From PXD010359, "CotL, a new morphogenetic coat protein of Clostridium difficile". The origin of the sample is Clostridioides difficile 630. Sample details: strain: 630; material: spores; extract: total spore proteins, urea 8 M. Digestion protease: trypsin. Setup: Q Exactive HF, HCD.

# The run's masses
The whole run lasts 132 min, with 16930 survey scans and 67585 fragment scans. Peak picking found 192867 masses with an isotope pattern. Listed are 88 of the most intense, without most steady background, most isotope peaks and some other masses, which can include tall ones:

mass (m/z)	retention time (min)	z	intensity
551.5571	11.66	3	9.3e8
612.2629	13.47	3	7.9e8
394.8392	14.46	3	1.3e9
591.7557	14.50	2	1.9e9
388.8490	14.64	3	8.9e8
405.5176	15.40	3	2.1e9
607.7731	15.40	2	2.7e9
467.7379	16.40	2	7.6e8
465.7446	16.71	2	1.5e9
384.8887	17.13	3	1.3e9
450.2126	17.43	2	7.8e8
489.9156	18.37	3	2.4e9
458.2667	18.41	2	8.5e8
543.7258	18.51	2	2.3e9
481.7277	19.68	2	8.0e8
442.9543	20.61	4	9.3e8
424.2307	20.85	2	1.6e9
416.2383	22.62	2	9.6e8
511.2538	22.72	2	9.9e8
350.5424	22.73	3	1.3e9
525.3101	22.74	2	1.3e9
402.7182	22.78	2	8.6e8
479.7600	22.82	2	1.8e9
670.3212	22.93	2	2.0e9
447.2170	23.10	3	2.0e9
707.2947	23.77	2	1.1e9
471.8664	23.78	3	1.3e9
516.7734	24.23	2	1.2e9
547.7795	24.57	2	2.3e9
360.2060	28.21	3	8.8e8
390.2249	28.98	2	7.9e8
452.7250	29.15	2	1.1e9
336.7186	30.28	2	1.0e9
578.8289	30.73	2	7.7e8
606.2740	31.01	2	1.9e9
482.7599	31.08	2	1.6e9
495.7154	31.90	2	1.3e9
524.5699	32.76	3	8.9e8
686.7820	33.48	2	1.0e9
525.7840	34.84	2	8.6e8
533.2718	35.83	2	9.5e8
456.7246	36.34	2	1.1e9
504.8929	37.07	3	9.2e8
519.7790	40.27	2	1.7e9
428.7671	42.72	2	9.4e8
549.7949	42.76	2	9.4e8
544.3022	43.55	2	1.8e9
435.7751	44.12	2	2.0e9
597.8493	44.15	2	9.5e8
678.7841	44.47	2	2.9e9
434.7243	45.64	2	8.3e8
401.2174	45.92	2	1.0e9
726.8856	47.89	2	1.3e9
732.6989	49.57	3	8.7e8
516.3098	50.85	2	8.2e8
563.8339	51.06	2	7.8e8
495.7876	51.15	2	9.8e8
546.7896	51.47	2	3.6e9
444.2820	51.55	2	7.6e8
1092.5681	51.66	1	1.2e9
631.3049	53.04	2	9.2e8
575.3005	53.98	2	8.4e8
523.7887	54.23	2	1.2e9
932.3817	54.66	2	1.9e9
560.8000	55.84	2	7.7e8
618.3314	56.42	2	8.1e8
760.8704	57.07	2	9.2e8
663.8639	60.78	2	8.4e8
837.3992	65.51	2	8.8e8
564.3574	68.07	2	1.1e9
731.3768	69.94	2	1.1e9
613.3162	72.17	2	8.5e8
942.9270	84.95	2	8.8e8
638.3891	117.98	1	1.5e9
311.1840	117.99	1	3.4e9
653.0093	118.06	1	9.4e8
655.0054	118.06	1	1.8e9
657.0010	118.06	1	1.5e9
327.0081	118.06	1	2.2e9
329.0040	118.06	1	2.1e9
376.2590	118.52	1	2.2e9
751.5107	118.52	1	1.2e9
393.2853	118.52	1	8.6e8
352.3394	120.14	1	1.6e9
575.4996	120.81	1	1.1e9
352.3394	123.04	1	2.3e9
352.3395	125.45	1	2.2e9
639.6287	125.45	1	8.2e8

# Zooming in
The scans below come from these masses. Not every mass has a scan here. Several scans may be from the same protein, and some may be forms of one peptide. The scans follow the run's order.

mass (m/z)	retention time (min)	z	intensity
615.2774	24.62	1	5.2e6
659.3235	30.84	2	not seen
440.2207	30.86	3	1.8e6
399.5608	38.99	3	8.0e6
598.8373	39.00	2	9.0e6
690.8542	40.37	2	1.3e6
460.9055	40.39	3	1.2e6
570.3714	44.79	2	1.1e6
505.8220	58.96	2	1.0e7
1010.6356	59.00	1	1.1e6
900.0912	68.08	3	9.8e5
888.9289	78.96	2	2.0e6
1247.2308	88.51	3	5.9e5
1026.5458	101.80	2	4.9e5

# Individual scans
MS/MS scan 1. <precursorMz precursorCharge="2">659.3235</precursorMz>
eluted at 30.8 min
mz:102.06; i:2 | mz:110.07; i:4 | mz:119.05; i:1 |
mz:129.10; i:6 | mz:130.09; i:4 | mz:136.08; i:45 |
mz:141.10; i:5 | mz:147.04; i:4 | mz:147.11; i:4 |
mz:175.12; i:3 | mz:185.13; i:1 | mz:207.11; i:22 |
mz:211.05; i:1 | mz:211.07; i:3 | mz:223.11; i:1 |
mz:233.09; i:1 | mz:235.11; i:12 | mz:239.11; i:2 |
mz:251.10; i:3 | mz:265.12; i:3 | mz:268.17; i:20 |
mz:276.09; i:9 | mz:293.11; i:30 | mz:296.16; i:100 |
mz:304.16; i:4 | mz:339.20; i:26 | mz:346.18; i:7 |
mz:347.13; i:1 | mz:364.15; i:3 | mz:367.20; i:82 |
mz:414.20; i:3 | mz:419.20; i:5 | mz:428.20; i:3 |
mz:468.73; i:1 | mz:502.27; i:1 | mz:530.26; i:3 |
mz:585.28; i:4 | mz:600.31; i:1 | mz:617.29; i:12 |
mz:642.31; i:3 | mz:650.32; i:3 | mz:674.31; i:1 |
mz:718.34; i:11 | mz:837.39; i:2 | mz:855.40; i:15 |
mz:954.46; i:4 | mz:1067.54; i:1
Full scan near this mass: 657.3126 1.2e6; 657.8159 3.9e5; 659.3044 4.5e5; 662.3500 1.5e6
Identified fragments:
175.12 → y1
304.16 → y2
617.29 → y5
718.34 → y6
855.40 → y7
428.20 → y7^2
954.46 → y8
1067.54 → y9
251.10 → b2
600.31 → b5
837.39 → y7-H2O
419.20 → y7-H2O^2
468.73 → y8-H2O^2
233.09 → b2-H2O
346.18 → b3-H2O
223.11 → a2
650.32 → prec-H2O^2
102.06 → imm E
110.07 → imm H
136.08 → imm Y
Candidate: YSLVHTPSEER [99%]

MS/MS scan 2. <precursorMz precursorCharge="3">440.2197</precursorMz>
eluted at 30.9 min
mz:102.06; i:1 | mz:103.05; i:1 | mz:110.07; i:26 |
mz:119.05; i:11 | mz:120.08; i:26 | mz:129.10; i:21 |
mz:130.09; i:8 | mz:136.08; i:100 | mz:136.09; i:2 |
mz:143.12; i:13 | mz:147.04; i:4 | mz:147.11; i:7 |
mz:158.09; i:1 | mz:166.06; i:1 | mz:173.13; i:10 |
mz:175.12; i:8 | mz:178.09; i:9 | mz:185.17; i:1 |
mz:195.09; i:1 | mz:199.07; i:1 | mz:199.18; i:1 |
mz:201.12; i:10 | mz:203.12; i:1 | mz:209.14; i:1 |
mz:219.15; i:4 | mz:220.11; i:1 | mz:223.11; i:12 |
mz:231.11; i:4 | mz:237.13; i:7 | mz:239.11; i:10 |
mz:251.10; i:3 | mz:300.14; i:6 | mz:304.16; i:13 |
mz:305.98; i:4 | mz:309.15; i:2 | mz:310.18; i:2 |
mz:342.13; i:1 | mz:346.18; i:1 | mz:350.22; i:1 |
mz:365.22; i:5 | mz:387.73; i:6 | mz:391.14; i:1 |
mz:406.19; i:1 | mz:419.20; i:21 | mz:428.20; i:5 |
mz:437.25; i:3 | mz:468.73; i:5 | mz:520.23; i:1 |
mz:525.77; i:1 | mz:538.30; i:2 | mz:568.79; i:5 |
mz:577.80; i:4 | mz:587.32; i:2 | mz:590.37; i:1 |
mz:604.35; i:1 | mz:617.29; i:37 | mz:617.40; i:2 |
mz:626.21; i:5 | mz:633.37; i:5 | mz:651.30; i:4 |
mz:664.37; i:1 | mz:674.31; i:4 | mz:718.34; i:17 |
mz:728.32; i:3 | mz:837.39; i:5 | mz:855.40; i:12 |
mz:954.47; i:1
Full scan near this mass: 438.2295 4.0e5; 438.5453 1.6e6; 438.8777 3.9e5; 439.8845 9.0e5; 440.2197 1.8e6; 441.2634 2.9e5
Identified fragments:
175.12 → y1
304.16 → y2
520.23 → y4
617.29 → y5
309.15 → y5^2
718.34 → y6
855.40 → y7
428.20 → y7^2
954.47 → y8
577.80 → y10^2
251.10 → b2
158.09 → y1-NH3
837.39 → y7-H2O
419.20 → y7-H2O^2
468.73 → y8-H2O^2
525.77 → y9-NH3^2
568.79 → y10-H2O^2
346.18 → b3-H2O
223.11 → a2
173.13 → internal SL-CO
201.12 → internal SL
209.14 → internal VH-CO
237.13 → internal VH
239.11 → internal HT
350.22 → internal LVH
437.25 → internal SLVH
102.06 → imm E
110.07 → imm H
136.08 → imm Y
Candidate: YSLVHTPSEER as its M+1 isotope [99%]

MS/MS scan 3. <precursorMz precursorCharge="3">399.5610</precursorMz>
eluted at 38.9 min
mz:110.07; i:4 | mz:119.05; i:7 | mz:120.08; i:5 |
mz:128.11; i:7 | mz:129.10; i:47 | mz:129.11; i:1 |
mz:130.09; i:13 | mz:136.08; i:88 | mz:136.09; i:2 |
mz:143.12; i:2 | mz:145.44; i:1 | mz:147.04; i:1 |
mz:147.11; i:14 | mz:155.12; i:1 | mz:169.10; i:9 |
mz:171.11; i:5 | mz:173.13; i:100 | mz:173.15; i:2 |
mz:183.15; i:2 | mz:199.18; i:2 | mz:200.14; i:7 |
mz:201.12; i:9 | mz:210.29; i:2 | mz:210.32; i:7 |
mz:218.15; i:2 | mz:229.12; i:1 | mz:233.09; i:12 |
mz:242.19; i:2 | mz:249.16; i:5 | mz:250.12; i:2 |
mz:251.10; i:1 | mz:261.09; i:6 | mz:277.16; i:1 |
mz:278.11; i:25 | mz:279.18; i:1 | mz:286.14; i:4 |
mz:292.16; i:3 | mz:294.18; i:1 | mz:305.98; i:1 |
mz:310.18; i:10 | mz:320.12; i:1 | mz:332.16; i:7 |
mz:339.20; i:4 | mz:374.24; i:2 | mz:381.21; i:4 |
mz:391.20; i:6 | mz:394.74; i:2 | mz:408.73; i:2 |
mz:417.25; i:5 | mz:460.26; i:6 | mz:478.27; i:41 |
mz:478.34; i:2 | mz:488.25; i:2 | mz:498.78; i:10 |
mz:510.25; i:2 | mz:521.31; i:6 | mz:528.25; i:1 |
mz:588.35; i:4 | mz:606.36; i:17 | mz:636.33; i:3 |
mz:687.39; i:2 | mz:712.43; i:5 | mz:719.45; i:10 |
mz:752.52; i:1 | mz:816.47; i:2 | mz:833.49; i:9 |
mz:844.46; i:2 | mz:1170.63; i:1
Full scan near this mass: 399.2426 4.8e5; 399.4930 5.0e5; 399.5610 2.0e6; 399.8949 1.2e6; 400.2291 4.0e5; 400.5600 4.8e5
Identified fragments:
147.11 → y1
310.18 → y2
381.21 → y3
478.27 → y4
606.36 → y5
719.45 → y6
833.49 → y7
417.25 → y7^2
498.78 → y8^2
201.12 → b2
408.73 → b7^2
129.10 → y1-H2O
130.09 → y1-NH3
292.16 → y2-H2O
460.26 → y4-H2O
173.13 → a2
169.10 → internal PA
242.19 → internal IK
249.16 → internal LY-CO
250.12 → internal YN-CO
277.16 → internal LY
278.11 → internal YN
332.16 → internal PAY
391.20 → internal LYN
136.08 → imm Y
Candidate: SLYNIKPAYK [99%]

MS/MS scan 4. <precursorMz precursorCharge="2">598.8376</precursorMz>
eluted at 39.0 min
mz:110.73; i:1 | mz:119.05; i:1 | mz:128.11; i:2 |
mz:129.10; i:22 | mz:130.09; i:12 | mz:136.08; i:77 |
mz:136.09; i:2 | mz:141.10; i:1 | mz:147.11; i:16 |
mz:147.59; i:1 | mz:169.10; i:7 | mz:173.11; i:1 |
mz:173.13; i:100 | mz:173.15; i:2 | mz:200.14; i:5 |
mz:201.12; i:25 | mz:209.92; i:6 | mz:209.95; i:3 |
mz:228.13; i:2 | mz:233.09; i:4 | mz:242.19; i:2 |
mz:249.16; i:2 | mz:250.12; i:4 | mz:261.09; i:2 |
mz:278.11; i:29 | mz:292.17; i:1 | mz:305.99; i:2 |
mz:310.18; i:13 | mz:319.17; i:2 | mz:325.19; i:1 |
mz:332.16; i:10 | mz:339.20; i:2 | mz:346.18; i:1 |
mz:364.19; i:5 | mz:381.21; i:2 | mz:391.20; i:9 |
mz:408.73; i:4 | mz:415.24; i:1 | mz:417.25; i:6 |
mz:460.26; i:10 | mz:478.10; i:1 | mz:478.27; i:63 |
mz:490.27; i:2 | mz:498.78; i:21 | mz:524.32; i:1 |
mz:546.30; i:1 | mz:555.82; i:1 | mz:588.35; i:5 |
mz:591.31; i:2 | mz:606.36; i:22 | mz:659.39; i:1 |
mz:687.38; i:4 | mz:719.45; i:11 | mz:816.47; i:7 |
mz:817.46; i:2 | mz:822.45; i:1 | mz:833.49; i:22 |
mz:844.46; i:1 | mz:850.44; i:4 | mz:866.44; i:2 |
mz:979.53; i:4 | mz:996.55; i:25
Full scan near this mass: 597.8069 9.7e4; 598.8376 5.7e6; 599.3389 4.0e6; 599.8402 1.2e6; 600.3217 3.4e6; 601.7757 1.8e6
The same neutral mass as scan 3, at another charge and at about the same time. Recurring here: that scan's y2, y3, y4, y5, y6, y7, y7^2 and y8^2.
Identified fragments:
147.11 → y1
310.18 → y2
381.21 → y3
478.27 → y4
606.36 → y5
719.45 → y6
833.49 → y7
417.25 → y7^2
996.55 → y8
498.78 → y8^2
201.12 → b2
364.19 → b3
591.31 → b5
816.47 → b7
408.73 → b7^2
129.10 → y1-H2O
130.09 → y1-NH3
460.26 → y4-H2O
979.53 → y8-NH3
490.27 → y8-NH3^2
346.18 → b3-H2O
173.13 → a2
141.10 → internal PA-CO
169.10 → internal PA
200.14 → internal NI-CO
228.13 → internal NI
242.19 → internal IK
250.12 → internal YN-CO
278.11 → internal YN
332.16 → internal PAY
391.20 → internal LYN
136.08 → imm Y
Candidate: SLYNIKPAYK [99%]

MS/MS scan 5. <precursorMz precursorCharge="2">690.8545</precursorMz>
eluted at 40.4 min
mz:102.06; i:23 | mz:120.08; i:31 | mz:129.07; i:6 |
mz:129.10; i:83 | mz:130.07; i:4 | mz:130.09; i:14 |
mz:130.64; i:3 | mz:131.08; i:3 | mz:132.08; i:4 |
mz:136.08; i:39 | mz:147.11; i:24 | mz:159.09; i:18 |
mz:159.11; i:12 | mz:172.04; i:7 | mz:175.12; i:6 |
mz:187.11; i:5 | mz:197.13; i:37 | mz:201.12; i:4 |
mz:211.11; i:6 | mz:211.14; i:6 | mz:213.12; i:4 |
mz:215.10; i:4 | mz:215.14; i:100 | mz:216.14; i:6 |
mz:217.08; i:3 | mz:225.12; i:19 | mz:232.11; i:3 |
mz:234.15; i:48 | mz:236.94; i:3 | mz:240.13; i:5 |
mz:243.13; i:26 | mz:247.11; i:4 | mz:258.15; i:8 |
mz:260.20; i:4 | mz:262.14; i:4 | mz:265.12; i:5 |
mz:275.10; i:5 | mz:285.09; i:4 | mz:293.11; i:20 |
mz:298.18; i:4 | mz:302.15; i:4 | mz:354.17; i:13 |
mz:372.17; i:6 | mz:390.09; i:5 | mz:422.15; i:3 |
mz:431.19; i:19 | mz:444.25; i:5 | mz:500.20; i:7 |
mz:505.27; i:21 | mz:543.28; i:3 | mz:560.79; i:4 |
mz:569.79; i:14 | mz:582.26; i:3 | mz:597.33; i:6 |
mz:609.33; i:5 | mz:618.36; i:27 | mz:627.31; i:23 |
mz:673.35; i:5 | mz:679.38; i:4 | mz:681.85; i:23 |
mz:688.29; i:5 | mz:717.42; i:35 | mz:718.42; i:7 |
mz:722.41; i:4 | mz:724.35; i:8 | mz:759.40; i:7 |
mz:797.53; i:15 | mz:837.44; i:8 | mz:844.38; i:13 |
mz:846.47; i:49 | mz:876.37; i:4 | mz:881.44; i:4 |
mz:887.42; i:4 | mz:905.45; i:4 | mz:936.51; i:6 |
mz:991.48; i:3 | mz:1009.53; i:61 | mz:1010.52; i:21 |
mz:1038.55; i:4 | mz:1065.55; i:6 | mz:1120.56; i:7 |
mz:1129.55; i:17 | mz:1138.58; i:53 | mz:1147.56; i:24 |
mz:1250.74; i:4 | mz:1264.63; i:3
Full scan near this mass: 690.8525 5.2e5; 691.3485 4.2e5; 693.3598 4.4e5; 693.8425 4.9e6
Identified fragments:
147.11 → y1
234.15 → y2
505.27 → y4
618.36 → y5
717.42 → y6
846.47 → y7
1009.53 → y8
1138.58 → y9
569.79 → y9^2
243.13 → b2
372.17 → b3
1147.56 → b9
129.10 → y1-H2O
130.09 → y1-NH3
216.14 → y2-H2O
1120.56 → y9-H2O
560.79 → y9-H2O^2
225.12 → b2-H2O
354.17 → b3-H2O
1129.55 → b9-H2O
102.06 → a1
215.14 → a2
681.85 → prec-H2O^2
265.12 → internal EY-CO
275.10 → internal EY-H2O
293.11 → internal EY
136.08 → imm Y
Candidate: EIEYEVIRDSK [99%]

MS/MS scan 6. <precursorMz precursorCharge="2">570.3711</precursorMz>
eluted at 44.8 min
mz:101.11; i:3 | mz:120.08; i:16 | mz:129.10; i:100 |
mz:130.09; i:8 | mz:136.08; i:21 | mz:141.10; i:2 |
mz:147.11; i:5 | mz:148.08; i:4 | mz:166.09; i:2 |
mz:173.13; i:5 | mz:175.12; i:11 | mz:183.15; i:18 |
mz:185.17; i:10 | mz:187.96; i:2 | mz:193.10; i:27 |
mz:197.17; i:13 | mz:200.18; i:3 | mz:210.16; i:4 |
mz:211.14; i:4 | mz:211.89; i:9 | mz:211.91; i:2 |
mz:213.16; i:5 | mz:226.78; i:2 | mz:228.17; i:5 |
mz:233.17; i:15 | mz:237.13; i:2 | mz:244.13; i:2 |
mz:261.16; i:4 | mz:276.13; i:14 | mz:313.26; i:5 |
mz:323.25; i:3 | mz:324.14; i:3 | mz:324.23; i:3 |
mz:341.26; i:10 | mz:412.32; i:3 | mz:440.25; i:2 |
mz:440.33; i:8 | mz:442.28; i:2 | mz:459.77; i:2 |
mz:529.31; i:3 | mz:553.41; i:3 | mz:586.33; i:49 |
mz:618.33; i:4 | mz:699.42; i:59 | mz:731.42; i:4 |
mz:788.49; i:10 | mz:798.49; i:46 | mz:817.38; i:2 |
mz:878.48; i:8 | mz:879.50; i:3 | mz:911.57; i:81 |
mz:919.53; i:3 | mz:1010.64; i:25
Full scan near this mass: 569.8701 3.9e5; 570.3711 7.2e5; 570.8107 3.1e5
Identified fragments:
175.12 → y1
442.28 → y4
529.31 → y5
586.33 → y6
699.42 → y7
798.49 → y8
911.57 → y9
1010.64 → y10
228.17 → b2
341.26 → b3
440.33 → b4
553.41 → b5
210.16 → b2-H2O
211.14 → b2-NH3
323.25 → b3-H2O
324.23 → b3-NH3
101.11 → a1
200.18 → a2
313.26 → a3
185.17 → internal VI-CO
213.16 → internal VI
Candidate: KVIVLGSGPIR as its M+1 isotope [99%]

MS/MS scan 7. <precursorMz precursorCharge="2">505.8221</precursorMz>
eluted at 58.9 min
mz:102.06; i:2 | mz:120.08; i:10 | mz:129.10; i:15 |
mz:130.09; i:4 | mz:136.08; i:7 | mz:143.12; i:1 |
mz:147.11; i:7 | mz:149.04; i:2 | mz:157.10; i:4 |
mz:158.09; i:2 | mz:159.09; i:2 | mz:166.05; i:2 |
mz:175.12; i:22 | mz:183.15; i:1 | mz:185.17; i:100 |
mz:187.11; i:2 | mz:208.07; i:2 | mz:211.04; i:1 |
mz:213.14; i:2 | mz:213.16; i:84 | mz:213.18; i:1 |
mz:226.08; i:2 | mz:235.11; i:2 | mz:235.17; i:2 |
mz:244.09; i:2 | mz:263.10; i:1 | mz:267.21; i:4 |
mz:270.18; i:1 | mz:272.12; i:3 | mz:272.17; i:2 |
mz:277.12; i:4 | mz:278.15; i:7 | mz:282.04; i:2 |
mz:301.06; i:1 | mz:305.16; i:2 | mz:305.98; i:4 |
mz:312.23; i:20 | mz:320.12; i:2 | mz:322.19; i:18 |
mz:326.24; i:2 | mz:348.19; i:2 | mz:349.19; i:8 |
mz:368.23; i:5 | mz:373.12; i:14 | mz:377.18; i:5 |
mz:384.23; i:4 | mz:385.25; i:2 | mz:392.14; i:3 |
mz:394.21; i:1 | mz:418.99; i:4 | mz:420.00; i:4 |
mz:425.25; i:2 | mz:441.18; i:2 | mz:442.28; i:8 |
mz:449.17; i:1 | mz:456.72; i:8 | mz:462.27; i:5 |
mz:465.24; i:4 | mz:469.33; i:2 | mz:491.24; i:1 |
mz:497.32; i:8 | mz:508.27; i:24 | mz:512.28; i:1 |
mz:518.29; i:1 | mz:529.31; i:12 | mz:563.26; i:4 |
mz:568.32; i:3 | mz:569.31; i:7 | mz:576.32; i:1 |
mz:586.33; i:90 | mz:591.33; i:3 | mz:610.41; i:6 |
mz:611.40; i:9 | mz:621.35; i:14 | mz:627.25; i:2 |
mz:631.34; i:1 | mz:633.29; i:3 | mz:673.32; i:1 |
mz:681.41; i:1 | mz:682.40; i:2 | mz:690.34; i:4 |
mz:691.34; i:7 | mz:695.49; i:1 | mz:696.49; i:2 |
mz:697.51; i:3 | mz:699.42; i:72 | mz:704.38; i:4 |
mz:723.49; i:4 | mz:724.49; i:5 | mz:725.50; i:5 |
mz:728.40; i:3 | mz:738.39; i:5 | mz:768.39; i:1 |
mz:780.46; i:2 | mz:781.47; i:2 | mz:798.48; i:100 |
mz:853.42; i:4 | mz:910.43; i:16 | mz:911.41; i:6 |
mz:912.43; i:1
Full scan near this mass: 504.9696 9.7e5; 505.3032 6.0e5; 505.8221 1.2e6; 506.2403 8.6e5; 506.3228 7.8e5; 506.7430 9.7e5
Identified fragments:
175.12 → y1
442.28 → y4
529.31 → y5
586.33 → y6
699.42 → y7
798.48 → y8
213.16 → b2
312.23 → b3
158.09 → y1-NH3
368.23 → y3-NH3
425.25 → y4-NH3
512.28 → y5-NH3
568.32 → y6-H2O
569.31 → y6-NH3
681.41 → y7-H2O
185.17 → a2
270.18 → internal VLG
326.24 → internal IVL
Candidate: VIVLGSGPIR [99%]

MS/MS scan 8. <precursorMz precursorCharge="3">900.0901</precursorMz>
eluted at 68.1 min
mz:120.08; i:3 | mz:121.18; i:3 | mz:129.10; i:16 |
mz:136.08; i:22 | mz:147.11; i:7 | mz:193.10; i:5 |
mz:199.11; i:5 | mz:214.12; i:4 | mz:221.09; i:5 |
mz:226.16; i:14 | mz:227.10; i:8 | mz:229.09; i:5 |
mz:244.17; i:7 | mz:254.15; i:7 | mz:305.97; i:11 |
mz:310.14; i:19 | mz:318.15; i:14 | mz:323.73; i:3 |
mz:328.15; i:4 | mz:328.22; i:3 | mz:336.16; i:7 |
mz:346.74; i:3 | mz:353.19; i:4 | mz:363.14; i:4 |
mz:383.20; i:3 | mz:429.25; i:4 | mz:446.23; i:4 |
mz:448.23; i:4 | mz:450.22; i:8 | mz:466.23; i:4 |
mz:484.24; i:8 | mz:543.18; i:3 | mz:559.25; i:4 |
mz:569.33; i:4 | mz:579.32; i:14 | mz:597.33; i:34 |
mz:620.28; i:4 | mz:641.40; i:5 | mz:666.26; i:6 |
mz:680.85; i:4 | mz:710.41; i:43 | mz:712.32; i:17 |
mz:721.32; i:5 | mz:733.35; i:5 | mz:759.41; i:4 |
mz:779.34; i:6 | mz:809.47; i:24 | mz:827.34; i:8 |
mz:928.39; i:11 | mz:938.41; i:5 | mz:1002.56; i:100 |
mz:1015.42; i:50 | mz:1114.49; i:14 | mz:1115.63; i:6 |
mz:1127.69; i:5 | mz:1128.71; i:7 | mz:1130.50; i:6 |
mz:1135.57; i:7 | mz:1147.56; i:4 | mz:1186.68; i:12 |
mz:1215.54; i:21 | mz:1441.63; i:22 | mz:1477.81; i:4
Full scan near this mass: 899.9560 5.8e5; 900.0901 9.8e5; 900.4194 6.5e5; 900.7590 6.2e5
Identified fragments:
147.11 → y1
450.22 → y4
712.32 → y6
827.34 → y7
928.39 → y8
1015.42 → y9
1114.49 → y10
1215.54 → y11
1441.63 → y13
721.32 → y13^2
129.10 → y1-H2O
310.14 → internal PET-H2O
328.15 → internal PET
328.22 → internal TII
120.08 → imm F
Candidate: MDIETIIVNNNPETVSTDFDTSDK [90%]

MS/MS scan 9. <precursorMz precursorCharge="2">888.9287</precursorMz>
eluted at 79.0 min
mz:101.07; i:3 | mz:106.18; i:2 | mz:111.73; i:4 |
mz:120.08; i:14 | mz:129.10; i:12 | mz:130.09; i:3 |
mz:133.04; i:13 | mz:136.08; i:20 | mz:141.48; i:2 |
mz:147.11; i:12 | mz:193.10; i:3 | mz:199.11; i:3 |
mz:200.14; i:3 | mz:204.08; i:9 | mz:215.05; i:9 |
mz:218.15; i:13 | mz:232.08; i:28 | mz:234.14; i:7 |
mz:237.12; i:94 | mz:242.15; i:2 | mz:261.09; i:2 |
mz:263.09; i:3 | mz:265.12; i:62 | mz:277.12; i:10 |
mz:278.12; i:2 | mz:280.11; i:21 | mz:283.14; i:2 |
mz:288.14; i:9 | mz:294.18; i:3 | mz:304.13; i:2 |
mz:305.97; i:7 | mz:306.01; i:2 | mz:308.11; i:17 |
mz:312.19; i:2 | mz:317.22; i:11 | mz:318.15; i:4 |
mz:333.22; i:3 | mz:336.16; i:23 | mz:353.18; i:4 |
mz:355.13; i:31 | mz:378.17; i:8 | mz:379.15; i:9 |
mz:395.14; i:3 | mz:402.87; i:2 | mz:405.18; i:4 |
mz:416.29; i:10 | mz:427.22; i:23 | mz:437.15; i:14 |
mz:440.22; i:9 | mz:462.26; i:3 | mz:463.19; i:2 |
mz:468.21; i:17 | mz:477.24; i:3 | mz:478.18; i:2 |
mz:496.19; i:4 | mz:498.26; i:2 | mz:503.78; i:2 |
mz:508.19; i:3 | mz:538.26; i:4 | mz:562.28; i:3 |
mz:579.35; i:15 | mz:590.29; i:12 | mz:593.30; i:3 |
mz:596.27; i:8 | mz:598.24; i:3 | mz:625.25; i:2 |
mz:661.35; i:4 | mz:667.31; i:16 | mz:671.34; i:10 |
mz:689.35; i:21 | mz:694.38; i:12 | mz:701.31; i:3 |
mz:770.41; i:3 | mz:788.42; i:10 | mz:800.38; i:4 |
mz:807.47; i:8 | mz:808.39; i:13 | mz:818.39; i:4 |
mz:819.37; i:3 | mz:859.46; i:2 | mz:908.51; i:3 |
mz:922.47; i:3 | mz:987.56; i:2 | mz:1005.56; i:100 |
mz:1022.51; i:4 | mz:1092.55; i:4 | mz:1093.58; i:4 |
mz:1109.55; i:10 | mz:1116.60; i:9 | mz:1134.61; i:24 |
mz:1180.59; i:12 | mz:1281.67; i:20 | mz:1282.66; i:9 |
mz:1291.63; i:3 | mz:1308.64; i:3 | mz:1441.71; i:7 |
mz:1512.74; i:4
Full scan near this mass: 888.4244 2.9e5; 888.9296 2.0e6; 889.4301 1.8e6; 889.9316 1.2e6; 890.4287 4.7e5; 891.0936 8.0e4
Identified fragments:
147.11 → y1
218.15 → y2
317.22 → y3
416.29 → y4
579.35 → y5
694.38 → y6
807.47 → y7
908.51 → y8
1005.56 → y9
1134.61 → y10
1281.67 → y11
1441.71 → y12
1512.74 → y13
265.12 → b2
336.16 → b3
496.19 → b4
129.10 → y1-H2O
130.09 → y1-NH3
200.14 → y2-H2O
987.56 → y9-H2O
1116.60 → y10-H2O
318.15 → b3-H2O
478.18 → b4-H2O
625.25 → b5-H2O
237.12 → a2
199.11 → internal PT
204.08 → internal AC[+57.0215]-CO
232.08 → internal AC[+57.0215]
277.12 → internal FE
280.11 → internal C[+57.0215]F-CO
294.18 → internal PTI-H2O
308.11 → internal C[+57.0215]F
312.19 → internal PTI
378.17 → internal DYV
379.15 → internal AC[+57.0215]F
395.14 → internal YAC[+57.0215]
427.22 → internal PTID
437.15 → internal C[+57.0215]FE
477.24 → internal DYVV
508.19 → internal AC[+57.0215]FE
590.29 → internal PTIDY
689.35 → internal PTIDYV
120.08 → imm F
133.04 → imm C(cam)
136.08 → imm Y
Candidate: TYAC[+57.0215]FEPTIDYVVAK [99%]

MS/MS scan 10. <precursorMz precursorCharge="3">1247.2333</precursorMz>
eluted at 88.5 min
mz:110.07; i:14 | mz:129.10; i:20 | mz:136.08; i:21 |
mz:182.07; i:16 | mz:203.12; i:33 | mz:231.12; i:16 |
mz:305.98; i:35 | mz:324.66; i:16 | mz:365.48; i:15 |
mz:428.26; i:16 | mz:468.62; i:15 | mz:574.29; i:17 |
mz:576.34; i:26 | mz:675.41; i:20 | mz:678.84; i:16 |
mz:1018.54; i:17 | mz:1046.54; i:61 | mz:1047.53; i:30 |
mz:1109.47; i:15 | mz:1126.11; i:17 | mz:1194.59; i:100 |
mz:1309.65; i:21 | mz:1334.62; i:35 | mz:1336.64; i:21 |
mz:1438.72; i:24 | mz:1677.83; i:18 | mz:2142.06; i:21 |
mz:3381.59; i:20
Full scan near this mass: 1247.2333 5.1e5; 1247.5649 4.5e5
Identified fragments:
576.34 → y5
675.41 → y6
1018.54 → y9
1309.65 → y11
1438.72 → y12
231.12 → b2
129.10 → y1-H2O
203.12 → a2
136.08 → imm Y
Candidate: MVDTC[+57.0215]AGEIDAISPYYYSTYEQYDEVVVSDKK as its M+1 isotope [60%]

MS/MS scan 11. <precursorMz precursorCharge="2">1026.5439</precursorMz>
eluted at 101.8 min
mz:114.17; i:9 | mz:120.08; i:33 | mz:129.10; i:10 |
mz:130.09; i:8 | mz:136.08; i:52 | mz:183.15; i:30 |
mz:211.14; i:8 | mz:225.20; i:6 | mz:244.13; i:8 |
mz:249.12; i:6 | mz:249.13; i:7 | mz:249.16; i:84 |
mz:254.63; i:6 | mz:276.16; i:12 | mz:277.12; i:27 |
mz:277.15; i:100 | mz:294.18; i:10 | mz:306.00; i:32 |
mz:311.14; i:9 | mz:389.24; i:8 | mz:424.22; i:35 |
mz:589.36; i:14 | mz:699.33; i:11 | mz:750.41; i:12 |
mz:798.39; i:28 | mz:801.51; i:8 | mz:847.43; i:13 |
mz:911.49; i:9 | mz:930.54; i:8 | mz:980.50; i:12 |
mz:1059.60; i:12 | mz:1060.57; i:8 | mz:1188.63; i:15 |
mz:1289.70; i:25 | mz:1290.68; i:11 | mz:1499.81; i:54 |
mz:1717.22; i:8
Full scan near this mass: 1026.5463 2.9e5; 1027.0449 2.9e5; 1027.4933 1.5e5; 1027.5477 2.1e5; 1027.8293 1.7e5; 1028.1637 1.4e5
Identified fragments:
276.16 → y2
389.24 → y3
589.36 → y5
801.51 → y7
930.54 → y8
1059.60 → y9
1188.63 → y10
1289.70 → y11
1499.81 → y13
750.41 → y13^2
277.15 → b2
424.22 → b3
129.10 → y1-H2O
130.09 → y1-NH3
249.16 → a2
183.15 → internal PL-CO
211.14 → internal PL
277.12 → internal FE
311.14 → internal YF
120.08 → imm F
136.08 → imm Y
Candidate: LYFEPLTEEEVLSIIEK [99%]

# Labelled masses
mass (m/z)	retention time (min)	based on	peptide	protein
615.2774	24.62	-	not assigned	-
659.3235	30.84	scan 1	YSLVHTPSEER	a variant or close relative of carB1
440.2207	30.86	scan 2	YSLVHTPSEER as its M+1 isotope	a variant or close relative of carB1
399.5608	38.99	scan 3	SLYNIKPAYK	a variant or close relative of carB1
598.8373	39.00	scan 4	SLYNIKPAYK	a variant or close relative of carB1
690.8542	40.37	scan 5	EIEYEVIRDSK	a variant or close relative of carB1
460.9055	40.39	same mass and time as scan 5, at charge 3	EIEYEVIRDSK	a variant or close relative of carB1
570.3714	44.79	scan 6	KVIVLGSGPIR as its M+1 isotope	a variant or close relative of carB1
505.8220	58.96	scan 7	VIVLGSGPIR	a variant or close relative of carB1
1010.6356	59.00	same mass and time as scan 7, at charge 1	VIVLGSGPIR	a variant or close relative of carB1
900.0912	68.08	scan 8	MDIETIIVNNNPETVSTDFDTSDK	a variant or close relative of carB1
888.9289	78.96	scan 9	TYAC[+57.0215]FEPTIDYVVAK	a variant or close relative of carB1
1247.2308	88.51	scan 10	MVDTC[+57.0215]AGEIDAISPYYYSTYEQYDEVVVSDKK as its M+1 isotope (uncertain)	a variant or close relative of carB1, if the peptide is right
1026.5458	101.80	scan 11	LYFEPLTEEEVLSIIEK	a variant or close relative of carB1

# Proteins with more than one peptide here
- Scans 1, 2, 3, 4, 5, 6, 7, 8, 9 and 11: 8 peptides of Carbamoyl phosphate synthase large chain (carB1, Q181J0) or of its close relatives. Scan 10 may belong here too.